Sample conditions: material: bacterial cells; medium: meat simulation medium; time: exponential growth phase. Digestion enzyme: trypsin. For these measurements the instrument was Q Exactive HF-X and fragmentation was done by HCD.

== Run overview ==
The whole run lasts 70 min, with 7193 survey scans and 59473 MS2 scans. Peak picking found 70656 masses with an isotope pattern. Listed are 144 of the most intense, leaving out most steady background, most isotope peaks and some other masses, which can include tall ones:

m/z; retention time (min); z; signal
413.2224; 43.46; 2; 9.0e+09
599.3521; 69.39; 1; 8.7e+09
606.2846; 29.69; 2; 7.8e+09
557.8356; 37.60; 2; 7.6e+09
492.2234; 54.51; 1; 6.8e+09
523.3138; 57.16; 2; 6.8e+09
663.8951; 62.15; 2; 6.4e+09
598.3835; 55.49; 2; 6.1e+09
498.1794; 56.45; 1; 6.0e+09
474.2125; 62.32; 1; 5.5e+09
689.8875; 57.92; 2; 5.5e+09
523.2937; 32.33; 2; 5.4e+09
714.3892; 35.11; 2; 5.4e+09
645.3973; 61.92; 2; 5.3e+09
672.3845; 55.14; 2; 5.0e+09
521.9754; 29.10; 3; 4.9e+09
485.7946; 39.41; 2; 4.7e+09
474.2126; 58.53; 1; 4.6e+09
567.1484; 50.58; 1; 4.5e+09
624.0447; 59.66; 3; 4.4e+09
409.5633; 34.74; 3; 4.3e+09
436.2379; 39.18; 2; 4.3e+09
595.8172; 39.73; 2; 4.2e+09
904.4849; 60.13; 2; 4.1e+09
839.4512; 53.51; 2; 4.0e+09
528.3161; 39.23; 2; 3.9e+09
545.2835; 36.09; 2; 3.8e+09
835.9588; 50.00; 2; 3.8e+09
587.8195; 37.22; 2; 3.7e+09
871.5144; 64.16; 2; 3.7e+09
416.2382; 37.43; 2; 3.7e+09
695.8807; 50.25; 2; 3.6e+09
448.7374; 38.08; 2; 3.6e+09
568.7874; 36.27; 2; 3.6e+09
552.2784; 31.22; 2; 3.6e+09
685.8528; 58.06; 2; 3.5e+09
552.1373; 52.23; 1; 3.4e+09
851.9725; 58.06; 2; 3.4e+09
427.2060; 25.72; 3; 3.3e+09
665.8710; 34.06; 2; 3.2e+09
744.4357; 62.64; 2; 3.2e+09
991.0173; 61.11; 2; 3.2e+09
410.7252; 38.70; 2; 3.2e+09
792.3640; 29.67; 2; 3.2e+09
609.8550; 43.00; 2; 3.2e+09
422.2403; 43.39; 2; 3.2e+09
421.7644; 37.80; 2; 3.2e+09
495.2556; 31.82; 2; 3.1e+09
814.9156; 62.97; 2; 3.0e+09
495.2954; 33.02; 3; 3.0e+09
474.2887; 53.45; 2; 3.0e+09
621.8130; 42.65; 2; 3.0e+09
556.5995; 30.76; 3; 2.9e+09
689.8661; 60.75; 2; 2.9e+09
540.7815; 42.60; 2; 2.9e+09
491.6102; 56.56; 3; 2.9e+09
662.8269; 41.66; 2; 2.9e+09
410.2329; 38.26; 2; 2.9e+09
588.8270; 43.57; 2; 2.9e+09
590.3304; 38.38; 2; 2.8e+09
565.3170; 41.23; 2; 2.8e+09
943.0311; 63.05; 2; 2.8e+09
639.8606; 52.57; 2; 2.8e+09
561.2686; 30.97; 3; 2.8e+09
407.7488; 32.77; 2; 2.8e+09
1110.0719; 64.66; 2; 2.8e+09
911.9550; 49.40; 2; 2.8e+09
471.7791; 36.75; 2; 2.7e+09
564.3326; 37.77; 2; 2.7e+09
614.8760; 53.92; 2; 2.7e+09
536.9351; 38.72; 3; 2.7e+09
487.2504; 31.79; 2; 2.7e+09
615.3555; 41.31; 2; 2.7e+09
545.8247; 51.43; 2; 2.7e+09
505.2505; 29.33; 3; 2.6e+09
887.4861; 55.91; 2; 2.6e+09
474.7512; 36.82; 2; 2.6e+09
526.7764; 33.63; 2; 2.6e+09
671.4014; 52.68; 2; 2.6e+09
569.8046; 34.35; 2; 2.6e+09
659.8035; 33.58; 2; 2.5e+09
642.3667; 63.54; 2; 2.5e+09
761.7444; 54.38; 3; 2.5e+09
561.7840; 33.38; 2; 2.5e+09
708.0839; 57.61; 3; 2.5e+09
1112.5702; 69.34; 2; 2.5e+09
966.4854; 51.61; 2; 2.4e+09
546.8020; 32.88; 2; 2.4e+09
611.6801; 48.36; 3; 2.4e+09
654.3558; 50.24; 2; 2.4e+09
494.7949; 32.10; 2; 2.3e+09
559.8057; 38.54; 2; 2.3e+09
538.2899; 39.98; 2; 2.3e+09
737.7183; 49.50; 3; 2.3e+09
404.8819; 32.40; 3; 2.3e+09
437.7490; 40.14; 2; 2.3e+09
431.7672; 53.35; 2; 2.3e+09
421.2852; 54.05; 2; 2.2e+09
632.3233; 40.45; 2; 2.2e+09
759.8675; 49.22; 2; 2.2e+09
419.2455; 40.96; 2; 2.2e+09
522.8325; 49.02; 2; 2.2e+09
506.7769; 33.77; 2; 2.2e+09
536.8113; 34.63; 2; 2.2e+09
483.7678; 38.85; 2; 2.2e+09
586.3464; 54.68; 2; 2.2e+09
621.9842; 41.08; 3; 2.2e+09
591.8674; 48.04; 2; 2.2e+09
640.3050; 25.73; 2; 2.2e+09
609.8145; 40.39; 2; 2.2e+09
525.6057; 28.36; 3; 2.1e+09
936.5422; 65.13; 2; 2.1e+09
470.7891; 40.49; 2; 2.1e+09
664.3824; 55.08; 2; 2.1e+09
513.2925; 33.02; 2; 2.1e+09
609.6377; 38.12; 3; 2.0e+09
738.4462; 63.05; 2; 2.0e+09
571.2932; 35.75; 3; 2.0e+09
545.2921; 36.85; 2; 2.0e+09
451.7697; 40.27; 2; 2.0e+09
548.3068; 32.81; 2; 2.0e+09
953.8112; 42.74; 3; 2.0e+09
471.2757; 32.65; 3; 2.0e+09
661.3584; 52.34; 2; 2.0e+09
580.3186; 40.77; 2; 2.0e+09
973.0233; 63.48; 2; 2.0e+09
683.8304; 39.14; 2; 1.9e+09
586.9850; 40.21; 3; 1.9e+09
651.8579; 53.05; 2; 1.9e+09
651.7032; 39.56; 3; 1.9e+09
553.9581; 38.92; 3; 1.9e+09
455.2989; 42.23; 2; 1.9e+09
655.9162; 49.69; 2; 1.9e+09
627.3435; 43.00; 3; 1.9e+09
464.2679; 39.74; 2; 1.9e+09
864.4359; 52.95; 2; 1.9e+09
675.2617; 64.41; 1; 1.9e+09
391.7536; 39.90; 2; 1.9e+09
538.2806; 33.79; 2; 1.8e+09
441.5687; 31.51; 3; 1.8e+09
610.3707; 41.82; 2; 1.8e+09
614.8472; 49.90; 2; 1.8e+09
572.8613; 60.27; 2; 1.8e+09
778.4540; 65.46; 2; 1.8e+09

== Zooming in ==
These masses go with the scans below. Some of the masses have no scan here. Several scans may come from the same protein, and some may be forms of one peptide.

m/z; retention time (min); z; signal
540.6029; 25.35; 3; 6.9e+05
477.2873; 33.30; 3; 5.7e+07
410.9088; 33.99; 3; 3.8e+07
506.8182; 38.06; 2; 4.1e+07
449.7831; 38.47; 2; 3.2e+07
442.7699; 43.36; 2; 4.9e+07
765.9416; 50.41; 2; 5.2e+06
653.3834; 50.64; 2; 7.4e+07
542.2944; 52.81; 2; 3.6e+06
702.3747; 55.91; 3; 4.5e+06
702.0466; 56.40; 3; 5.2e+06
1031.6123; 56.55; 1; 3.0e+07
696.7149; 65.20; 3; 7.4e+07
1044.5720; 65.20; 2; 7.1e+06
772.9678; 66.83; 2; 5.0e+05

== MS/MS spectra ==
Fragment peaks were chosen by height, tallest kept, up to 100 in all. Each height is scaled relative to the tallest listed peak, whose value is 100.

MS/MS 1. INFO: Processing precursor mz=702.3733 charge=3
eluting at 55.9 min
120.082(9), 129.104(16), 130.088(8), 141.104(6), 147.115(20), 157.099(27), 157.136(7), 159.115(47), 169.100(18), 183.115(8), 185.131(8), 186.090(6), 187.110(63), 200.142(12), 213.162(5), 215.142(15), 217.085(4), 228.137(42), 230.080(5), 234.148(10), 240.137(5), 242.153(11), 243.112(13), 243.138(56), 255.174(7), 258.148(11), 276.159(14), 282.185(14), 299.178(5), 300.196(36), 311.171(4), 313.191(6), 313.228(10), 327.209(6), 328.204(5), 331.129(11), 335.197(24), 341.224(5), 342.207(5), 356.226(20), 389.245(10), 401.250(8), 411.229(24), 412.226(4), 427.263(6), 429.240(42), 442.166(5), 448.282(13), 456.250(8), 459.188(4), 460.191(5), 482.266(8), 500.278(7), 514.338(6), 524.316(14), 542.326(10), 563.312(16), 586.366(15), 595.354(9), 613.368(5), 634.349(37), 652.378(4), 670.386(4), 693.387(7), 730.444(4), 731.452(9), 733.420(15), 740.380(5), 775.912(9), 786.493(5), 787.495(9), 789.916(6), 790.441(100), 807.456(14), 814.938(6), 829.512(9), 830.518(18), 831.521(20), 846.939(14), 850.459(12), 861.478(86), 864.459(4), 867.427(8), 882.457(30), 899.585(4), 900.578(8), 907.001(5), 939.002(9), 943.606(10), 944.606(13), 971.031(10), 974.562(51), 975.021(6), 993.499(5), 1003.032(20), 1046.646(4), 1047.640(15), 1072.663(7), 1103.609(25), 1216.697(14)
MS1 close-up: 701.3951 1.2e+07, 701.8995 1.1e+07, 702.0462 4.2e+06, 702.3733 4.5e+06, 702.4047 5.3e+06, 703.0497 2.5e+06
Best candidate: VGALANVVRDEITTM[Oxidation]LEEK as its M+1 isotope
P(correct): 90%
Source protein: Phenylalanine--tRNA ligase alpha subunit (pheS, A0AAW8RBE6)
Fragment assignments:
228.137	b3+
882.457	y15++
157.099	b2+
1003.032	y18++
147.115	y1+
129.104	a2+
276.159	y2+
846.939	y14++
200.142	a3+
850.459	y15-CH4SO++
258.148	y2-H2O+
313.228	a4+
971.031	y18-CH4SO++
939.002	y16++
867.427	y7+
130.088	y1-NH3+
500.278	y4-H2O+
814.938	y14-CH4SO++
789.916	y13++
740.380	y12++
341.224	b4+
907.001	y16-CH4SO++

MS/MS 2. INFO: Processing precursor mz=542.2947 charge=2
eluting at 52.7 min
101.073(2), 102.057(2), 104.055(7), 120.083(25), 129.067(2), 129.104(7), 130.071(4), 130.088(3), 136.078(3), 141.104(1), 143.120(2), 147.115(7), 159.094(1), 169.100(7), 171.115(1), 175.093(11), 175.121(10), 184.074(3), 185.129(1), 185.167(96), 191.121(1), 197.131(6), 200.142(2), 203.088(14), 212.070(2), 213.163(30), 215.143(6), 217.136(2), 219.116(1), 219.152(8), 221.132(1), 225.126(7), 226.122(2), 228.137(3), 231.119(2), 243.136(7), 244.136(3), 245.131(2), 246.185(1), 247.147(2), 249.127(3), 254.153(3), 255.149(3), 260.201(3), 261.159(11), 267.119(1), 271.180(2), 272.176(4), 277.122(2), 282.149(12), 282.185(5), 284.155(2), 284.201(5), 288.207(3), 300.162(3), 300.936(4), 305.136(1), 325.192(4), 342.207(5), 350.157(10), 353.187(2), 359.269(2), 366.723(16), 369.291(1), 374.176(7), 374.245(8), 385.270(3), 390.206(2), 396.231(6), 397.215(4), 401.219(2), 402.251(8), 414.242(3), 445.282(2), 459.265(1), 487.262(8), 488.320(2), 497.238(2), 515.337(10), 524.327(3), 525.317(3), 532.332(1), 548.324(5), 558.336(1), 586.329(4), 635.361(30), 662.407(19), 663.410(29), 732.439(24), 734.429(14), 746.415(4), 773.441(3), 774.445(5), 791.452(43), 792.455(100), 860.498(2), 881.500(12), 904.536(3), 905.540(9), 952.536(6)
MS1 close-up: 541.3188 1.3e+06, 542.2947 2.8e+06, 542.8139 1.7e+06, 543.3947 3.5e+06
Best candidate: MAFVSYLPR
P(correct): 99%
Source protein: AzlD domain-containing protein (CKN69_04705, A0A2R8A3N2)
Fragment assignments:
635.361	y5+
120.083	F immonium
203.088	b2+
734.429	y6+
881.500	y7+
175.093	a2+
350.157	b3+
175.121	y1+
104.055	M immonium
952.536	y8+
548.324	y4+
272.176	y2+
255.149	y2-NH3+
136.078	Y immonium

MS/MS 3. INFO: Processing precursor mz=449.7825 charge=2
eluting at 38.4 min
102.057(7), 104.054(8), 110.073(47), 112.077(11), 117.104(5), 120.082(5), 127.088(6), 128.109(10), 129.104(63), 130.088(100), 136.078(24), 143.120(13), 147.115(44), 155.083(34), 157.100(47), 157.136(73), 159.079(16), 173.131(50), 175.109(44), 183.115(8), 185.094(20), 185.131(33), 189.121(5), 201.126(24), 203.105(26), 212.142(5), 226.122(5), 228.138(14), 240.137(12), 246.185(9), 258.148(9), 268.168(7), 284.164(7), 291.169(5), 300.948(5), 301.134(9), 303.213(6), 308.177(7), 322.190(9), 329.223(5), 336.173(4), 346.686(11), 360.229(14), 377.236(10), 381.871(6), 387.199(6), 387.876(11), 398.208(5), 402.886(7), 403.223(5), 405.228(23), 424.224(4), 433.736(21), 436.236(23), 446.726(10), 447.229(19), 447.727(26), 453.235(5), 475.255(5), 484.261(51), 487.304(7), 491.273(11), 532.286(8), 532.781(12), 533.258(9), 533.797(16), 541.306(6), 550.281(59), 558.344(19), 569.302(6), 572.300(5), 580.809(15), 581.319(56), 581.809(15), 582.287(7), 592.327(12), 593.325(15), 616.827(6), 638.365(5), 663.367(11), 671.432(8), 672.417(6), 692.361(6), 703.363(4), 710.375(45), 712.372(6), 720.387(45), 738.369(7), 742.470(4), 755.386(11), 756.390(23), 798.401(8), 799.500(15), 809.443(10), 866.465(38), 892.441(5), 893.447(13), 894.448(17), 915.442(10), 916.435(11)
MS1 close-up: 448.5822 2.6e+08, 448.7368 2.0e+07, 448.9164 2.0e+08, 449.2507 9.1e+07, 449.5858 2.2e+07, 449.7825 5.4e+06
Best candidate: VGALANVVR
P(correct): 90%
Source protein: Phenylalanine--tRNA ligase alpha subunit (pheS, A0AAW8RBE6)
Fragment assignments:
129.104	a2+
157.100	b2+
558.344	y5+
228.138	b3+
671.432	y6+
487.304	y4+
742.470	y7+

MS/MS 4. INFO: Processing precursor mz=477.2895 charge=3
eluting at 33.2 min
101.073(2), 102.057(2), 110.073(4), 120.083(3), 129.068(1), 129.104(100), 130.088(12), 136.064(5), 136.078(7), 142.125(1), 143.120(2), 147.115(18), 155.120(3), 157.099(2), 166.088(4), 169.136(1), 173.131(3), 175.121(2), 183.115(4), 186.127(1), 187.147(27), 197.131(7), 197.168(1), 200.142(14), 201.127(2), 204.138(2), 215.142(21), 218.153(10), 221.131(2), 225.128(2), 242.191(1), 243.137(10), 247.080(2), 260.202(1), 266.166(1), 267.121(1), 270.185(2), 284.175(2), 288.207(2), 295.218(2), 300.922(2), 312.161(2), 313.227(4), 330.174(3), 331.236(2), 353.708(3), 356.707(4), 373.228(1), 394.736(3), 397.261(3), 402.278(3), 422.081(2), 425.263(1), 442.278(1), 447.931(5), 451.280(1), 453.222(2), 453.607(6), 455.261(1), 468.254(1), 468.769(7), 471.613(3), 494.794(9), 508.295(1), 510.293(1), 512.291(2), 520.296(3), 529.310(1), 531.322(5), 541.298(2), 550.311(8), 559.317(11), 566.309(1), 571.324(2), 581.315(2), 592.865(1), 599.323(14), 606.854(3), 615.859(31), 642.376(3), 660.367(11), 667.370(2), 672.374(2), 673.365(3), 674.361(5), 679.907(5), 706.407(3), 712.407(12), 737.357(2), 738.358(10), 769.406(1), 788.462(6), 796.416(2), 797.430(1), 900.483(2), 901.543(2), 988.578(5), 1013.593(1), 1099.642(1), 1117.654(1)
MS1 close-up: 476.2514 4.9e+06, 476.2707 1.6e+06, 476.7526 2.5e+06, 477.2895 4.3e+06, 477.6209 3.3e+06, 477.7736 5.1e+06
Best candidate: AKIESLKEEALAK
P(correct): 99%
Source protein: Phenylalanine--tRNA ligase alpha subunit (pheS, A0AAW8RBE6)
Fragment assignments:
129.104	y1-H2O+
615.859	y11++
147.115	y1+
200.142	b2+
130.088	y1-NH3+
559.317	y10++
660.367	y6+
218.153	y2+
494.794	y9++
550.311	b10++
453.607	y12+++
788.462	y7+
988.578	y9+
531.322	y5+
679.907	y12++
183.115	b2-NH3+
313.227	b3+
402.278	y4+
394.736	y7++
642.376	b12++
471.613	prec-NH3+++
606.854	b11++
201.127	y2-NH3+
331.236	y3+
102.057	E immonium
295.218	b3-H2O+
901.543	y8+
529.310	b5+
451.280	y8++
266.166	y5++

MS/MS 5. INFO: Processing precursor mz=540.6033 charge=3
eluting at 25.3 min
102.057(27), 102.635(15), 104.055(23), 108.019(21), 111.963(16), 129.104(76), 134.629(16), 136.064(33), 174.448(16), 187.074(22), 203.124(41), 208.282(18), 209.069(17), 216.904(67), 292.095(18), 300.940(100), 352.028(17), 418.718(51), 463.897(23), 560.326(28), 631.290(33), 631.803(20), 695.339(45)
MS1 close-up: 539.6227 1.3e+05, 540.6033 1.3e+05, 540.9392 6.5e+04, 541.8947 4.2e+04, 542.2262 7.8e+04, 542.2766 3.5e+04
Best candidate: unidentified

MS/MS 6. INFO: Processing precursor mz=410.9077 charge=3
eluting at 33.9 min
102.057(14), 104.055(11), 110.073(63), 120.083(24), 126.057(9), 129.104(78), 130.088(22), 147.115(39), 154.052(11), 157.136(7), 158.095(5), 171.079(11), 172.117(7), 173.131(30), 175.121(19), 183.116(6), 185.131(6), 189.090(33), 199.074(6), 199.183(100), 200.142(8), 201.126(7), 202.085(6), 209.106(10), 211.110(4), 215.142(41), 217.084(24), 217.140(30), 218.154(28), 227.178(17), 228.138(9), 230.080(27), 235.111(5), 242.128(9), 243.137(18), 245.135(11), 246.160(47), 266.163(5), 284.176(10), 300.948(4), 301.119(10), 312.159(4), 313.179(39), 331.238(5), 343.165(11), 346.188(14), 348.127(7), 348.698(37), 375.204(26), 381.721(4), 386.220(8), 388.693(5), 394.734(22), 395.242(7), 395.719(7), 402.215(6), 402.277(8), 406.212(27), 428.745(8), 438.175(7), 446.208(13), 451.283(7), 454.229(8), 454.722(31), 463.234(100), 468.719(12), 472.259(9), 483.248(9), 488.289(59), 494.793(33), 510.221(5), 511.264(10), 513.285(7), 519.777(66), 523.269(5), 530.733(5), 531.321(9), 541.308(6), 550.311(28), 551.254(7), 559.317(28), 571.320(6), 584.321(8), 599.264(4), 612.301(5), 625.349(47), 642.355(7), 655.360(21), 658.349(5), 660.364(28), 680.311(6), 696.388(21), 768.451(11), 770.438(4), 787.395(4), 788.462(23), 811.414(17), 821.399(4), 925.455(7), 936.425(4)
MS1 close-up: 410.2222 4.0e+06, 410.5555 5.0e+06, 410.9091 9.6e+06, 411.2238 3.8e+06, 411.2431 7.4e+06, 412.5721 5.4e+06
Against scan 4, this peptide measures about 199.15 Da lighter. Recurring here: scan 4's y4+, y5+, y5++, y6+, y7+, y7++, y9++ and y10++.
Best candidate: IESLKEEALAK
P(correct): 99%
Source protein: Phenylalanine--tRNA ligase alpha subunit (pheS, A0AAW8RBE6)
Fragment assignments:
129.104	y1-H2O+
215.142	a2+
147.115	y1+
494.793	y9++
660.364	y6+
559.317	y10++
550.311	y10-H2O++
218.154	y2+
788.462	y7+
394.734	y7++
130.088	y1-NH3+
243.137	b2+
102.057	E immonium
531.321	y5+
402.277	y4+
386.220	y7-NH3++
200.142	y2-H2O+
201.126	y2-NH3+
642.355	y6-H2O+
331.238	y3+
266.163	y5++
312.159	b3-H2O+
Probable second peptide in the scan: SEMIIAATQHK (3+, m/z 410.22): b2+ 217.084, y2+ 284.176, b3+ 348.127, y4+ 513.285, y5+ 584.321, y6+ 655.360, y7+ 768.451

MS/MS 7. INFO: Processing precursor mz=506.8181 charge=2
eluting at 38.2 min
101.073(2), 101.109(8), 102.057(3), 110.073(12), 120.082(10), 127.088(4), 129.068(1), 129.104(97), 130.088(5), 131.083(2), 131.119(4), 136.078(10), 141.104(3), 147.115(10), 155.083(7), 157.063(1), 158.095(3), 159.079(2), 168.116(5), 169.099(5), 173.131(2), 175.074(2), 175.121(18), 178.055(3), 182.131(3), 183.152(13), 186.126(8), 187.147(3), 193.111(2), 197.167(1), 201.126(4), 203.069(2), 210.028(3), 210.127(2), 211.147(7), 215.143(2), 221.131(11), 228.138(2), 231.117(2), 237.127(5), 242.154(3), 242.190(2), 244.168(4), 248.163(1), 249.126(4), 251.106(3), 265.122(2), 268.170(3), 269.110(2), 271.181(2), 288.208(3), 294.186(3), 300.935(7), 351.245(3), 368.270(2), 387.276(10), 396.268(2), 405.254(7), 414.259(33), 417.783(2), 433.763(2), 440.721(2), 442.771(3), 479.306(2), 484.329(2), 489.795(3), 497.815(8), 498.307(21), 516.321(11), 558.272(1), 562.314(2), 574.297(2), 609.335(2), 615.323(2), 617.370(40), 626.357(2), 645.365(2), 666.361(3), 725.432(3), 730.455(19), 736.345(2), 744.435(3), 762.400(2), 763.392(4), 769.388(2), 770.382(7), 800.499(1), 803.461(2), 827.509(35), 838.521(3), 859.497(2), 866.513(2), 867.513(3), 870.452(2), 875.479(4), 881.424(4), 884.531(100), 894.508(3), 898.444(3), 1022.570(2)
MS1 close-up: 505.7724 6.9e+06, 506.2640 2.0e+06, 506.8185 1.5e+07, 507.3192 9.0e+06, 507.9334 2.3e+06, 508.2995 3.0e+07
Best candidate: KGPLTEVLR
P(correct): 99%
Source protein: Phenylalanine--tRNA ligase alpha subunit (pheS, A0AAW8RBE6)
Fragment assignments:
884.531	y8+
617.370	y5+
827.509	y7+
414.259	y7++
498.307	prec-NH3++
730.455	y6+
175.121	y1+
183.152	internal PL-CO
516.321	y4+
387.276	y3+
186.126	b2+
101.109	a1+
497.815	prec-H2O++
211.147	internal PL
405.254	y7-H2O++
155.083	internal GP
169.099	b2-NH3+
168.116	b2-H2O+
127.088	internal GP-CO
288.208	y2+
867.513	y8-NH3+
725.432	b7+
158.095	y1-NH3+
838.521	b8+
187.147	internal LT-CO
102.057	E immonium
268.170	internal GPL
442.771	y8++
368.270	a4+
215.143	internal LT
396.268	b4+
866.513	y8-H2O+
626.357	b6+
271.181	y2-NH3+
433.763	y8-H2O++
479.306	b5-H2O+
609.335	b6-NH3+

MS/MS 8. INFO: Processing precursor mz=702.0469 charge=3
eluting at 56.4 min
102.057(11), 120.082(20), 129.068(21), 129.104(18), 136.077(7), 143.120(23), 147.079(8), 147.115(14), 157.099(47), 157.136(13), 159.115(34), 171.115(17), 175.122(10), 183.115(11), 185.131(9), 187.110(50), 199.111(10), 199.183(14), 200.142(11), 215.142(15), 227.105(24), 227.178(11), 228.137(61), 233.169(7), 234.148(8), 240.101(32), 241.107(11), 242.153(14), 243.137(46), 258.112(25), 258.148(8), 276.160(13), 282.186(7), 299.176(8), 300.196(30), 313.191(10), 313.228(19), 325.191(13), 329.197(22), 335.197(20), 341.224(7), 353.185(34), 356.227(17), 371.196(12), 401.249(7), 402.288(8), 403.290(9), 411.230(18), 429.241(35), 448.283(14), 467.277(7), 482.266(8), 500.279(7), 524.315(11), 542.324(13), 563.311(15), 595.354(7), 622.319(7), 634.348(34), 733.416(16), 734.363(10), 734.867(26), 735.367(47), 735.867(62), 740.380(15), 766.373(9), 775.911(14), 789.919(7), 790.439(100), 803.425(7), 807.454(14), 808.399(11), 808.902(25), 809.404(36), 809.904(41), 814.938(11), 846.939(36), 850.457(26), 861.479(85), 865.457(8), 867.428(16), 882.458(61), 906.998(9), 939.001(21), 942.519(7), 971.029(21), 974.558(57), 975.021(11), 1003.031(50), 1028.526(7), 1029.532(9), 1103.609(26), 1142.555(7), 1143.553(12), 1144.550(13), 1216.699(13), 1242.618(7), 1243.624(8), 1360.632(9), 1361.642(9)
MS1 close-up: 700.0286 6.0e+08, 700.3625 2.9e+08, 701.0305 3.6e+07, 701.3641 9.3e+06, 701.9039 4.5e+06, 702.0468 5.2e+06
Best candidate: VGALANVVRDEITTM[Oxidation]LEEK
P(correct): 99%
Source protein: Phenylalanine--tRNA ligase alpha subunit (pheS, A0AAW8RBE6)
Fragment assignments:
228.137	b3+
882.458	y15++
1003.031	y18++
157.099	b2+
846.939	y14++
850.457	y15-CH4SO++
939.001	y16++
971.029	y18-CH4SO++
313.228	a4+
129.104	a2+
867.428	y7+
740.380	y12++
147.115	y1+
242.153	internal GAL
276.160	y2+
814.938	y14-CH4SO++
102.057	E immonium
200.142	a3+
313.191	internal NVV
766.373	y6+
906.998	y16-CH4SO++
299.176	internal LAN
258.148	y2-H2O+
789.919	y13++
341.224	b4+
500.279	y4-H2O+
803.425	y7-CH4SO+
Probable second peptide in the scan: SVLELAGVADITSK (2+, m/z 701.90): b2+ 187.110, y2+ 234.148, b3+ 300.196, y3+ 335.197, b4+ 429.241, y4+ 448.283, b5+ 542.324, y5+ 563.311, y6+ 634.348, y7+ 733.416, y8+ 790.439, y9+ 861.479, y11+ 1103.609, y12+ 1216.699

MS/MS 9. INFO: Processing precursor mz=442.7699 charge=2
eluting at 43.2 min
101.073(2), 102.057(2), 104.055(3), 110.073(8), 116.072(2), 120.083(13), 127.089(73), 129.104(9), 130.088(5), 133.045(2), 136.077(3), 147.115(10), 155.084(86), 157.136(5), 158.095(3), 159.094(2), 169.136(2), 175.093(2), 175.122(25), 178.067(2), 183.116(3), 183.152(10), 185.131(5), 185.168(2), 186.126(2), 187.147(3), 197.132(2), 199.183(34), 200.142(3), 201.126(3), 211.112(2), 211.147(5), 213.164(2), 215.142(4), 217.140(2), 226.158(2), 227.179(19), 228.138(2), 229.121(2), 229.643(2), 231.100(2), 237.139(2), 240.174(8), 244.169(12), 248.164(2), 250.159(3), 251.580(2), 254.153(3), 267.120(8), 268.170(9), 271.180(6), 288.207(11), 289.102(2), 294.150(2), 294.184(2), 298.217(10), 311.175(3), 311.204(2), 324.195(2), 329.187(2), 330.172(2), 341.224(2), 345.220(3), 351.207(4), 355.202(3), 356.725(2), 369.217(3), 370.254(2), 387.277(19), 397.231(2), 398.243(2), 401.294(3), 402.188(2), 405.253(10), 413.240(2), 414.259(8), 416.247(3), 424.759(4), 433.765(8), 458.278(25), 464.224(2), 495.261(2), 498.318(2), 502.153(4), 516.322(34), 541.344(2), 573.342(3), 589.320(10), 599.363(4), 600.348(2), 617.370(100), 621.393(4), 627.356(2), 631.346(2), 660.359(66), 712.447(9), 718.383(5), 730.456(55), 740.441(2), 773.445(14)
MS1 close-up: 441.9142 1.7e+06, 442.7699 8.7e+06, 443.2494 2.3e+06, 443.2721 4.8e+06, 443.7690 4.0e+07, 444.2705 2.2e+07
Relative to scan 7, the neutral mass is about 128.10 Da lighter. Recurring here: that scan's y1+, y2+, y3+, y4+, y5+, y6+ and y7++. Moved by the same mass: scan 7's b4+ to 268.170 (b3+ here).
Best candidate: GPLTEVLR
P(correct): 99%
Source protein: Phenylalanine--tRNA ligase alpha subunit (pheS, A0AAW8RBE6)
Fragment assignments:
617.370	y5+
155.084	b2+
127.089	a2+
730.456	y6+
516.322	y4+
175.122	y1+
387.277	y3+
288.207	y2+
405.253	y7-H2O++
183.152	internal PL-CO
712.447	y6-H2O+
268.170	b3+
240.174	a3+
414.259	y7++
433.765	prec-H2O++
271.180	y2-NH3+
211.147	internal PL
215.142	internal LT
599.363	y5-H2O+
351.207	b4-H2O+
201.126	internal EV-CO
187.147	internal LT-CO
158.095	y1-NH3+
369.217	b4+
250.159	b3-H2O+
231.100	internal TE
185.168	internal VL-CO
330.172	internal TEV
341.224	a4+
370.254	y3-NH3+
356.725	y6-H2O++
600.348	y5-NH3+
229.121	internal EV
211.112	internal EV-H2O
213.164	internal VL
102.057	E immonium
197.132	internal LT-H2O

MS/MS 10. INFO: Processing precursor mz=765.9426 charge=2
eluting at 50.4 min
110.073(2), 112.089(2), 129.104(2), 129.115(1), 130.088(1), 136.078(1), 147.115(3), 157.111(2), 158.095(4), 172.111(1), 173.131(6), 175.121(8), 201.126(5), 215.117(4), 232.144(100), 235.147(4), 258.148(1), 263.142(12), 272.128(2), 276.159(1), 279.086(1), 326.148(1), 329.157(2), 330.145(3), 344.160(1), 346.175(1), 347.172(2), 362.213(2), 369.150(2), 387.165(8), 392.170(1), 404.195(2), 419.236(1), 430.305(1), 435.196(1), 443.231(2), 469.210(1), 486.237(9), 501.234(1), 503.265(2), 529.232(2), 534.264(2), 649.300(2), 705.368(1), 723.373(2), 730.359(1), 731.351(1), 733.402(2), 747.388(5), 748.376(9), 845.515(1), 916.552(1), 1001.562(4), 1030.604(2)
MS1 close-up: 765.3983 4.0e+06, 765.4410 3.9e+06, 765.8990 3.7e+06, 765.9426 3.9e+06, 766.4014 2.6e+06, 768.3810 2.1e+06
Best candidate: GIESLNANTTVLAVK as its M+1 isotope
P(correct): 85%
Source protein: Transporter substrate-binding domain-containing protein (RAK27_00100, A0AAW9JKJ9)
Fragment assignments:
147.115	y1+
1030.604	y10+
129.104	y1-H2O+
916.552	y9+
845.515	y8+
130.088	y1-NH3+
430.305	y4+

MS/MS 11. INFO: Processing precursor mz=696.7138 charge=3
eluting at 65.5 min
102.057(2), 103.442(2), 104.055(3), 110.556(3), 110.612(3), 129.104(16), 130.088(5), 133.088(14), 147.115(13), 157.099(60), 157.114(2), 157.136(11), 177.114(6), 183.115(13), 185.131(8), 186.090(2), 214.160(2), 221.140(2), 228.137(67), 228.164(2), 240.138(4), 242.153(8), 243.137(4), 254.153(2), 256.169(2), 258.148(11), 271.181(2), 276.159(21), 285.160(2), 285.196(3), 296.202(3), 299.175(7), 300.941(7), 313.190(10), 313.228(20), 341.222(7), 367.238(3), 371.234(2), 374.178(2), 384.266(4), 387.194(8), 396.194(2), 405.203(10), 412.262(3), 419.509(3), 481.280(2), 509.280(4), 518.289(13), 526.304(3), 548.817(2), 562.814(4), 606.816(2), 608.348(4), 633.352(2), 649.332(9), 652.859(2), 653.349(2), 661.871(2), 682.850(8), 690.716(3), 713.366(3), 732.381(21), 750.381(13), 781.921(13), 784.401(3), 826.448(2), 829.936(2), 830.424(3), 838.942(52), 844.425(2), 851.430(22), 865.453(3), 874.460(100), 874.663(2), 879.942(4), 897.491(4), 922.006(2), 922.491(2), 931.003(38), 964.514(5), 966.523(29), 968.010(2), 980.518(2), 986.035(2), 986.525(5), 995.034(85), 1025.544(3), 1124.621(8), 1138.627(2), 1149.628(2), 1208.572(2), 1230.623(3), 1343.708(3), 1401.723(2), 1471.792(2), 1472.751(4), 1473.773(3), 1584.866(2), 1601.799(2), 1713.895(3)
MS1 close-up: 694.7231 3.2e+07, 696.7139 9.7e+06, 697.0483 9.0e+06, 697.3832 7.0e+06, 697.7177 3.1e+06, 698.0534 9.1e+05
Relative to scan 8, this peptide measures about 16.00 Da lighter. Recurring here: that scan's b2+, b3+, b4+, y1+ and y2+. Moved by the same mass, divided by the ion's charge: scan 8's y6+ to 750.381, y7+ to 851.430, y12++ to 732.381, y13++ to 781.921, y14++ to 838.942.
Best candidate: VGALANVVRDEITTMLEEK
P(correct): 99%
Source protein: Phenylalanine--tRNA ligase alpha subunit (pheS, A0AAW8RBE6)
Fragment assignments:
874.460	y15++
995.034	y18++
228.137	b3+
157.099	b2+
838.942	y14++
931.003	y16++
966.523	y17++
851.430	y7+
276.159	y2+
732.381	y12++
313.228	a4+
129.104	a2+
781.921	y13++
147.115	y1+
518.289	y4+
750.381	y6+
157.136	internal AL-CO
258.148	y2-H2O+
313.190	internal NVV
405.203	y3+
649.332	y5+
185.131	internal AL
242.153	internal GAL
682.850	y11++
1124.621	b11+
387.194	y3-H2O+
299.175	internal LAN
341.222	b4+
964.514	y8+
986.525	y18-NH3++
130.088	y1-NH3+
562.814	b11++
243.137	internal EI
384.266	a5+
509.280	b6-NH3+
608.348	b7-NH3+
526.304	b6+
412.262	b5+
865.453	y15-H2O++
104.055	M immonium
830.424	y14-NH3++
690.716	prec-H2O+++
986.035	y18-H2O++
922.006	y16-H2O++
829.936	y14-H2O++
922.491	y16-NH3++
102.057	E immonium
256.169	internal ALA
374.178	internal MLE
186.090	internal AN
285.160	internal ANV

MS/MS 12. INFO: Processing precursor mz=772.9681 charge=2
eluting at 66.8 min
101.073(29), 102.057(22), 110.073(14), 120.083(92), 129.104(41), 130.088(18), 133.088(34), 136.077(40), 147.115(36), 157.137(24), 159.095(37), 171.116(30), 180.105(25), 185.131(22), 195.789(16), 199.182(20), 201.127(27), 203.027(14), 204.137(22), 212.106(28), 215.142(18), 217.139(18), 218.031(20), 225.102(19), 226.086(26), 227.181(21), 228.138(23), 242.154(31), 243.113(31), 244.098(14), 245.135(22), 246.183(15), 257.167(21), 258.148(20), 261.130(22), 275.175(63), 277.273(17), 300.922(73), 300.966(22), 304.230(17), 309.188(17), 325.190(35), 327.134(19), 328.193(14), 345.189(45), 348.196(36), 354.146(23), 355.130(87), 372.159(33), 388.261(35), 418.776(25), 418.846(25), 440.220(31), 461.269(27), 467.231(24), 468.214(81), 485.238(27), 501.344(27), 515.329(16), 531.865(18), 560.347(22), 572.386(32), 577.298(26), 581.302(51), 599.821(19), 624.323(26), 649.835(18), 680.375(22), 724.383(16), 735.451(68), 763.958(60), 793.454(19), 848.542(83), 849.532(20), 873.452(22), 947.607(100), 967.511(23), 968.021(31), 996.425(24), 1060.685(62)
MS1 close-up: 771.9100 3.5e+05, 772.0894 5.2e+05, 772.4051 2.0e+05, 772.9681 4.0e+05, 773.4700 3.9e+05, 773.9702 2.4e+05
Best candidate: QNELLVLYAIIQK
P(correct): 99%
Source protein: Mga helix-turn-helix domain-containing protein (CKN69_00655, A0A7Z8G5R8)
Fragment assignments:
947.607	y8+
355.130	b3-NH3+
848.542	y7+
468.214	b4-NH3+
735.451	y6+
275.175	y2+
1060.685	y9+
763.958	prec-H2O++
581.302	b5-NH3+
129.104	y1-H2O+
136.077	Y immonium
147.115	y1+
348.196	internal LYA
388.261	y3+
372.159	b3+
572.386	y5+
243.113	b2+
101.073	a1+
501.344	y4+
485.238	b4+
226.086	b2-NH3+
467.231	b4-H2O+
354.146	b3-H2O+
680.375	b6-NH3+
102.057	E immonium
257.167	y2-H2O+
258.148	y2-NH3+
793.454	b7-NH3+
225.102	b2-H2O+
130.088	y1-NH3+

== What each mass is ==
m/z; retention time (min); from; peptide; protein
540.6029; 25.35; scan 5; unlabelled; -
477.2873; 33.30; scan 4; AKIESLKEEALAK; pheS
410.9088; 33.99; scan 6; IESLKEEALAK; pheS
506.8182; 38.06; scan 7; KGPLTEVLR; pheS
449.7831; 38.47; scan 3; VGALANVVR; pheS
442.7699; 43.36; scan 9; GPLTEVLR; pheS
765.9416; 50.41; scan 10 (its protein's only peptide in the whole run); GIESLNANTTVLAVK as its M+1 isotope; Transporter substrate-binding domain-containing protein (A0AAW9JKJ9) (rests on one peptide)
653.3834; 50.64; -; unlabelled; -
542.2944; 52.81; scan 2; MAFVSYLPR; AzlD domain-containing protein (A0A2R8A3N2)
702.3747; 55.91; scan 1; VGALANVVRDEITTM[Oxidation]LEEK as its M+1 isotope; pheS
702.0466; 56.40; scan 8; VGALANVVRDEITTM[Oxidation]LEEK; pheS
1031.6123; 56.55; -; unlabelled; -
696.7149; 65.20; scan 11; VGALANVVRDEITTMLEEK; pheS
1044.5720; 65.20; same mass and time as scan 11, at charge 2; VGALANVVRDEITTMLEEK; pheS
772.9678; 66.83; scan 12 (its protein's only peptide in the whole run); QNELLVLYAIIQK; Mga helix-turn-helix domain-containing protein (A0A7Z8G5R8) (rests on one peptide)

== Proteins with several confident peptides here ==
- Scans 1, 3, 4, 6, 7, 8, 9 and 11: 6 peptides of Phenylalanine--tRNA ligase alpha subunit (pheS, A0AAW8RBE6). These scans cover residues 5-17, 38-46 and 59-77 of its 348 residues.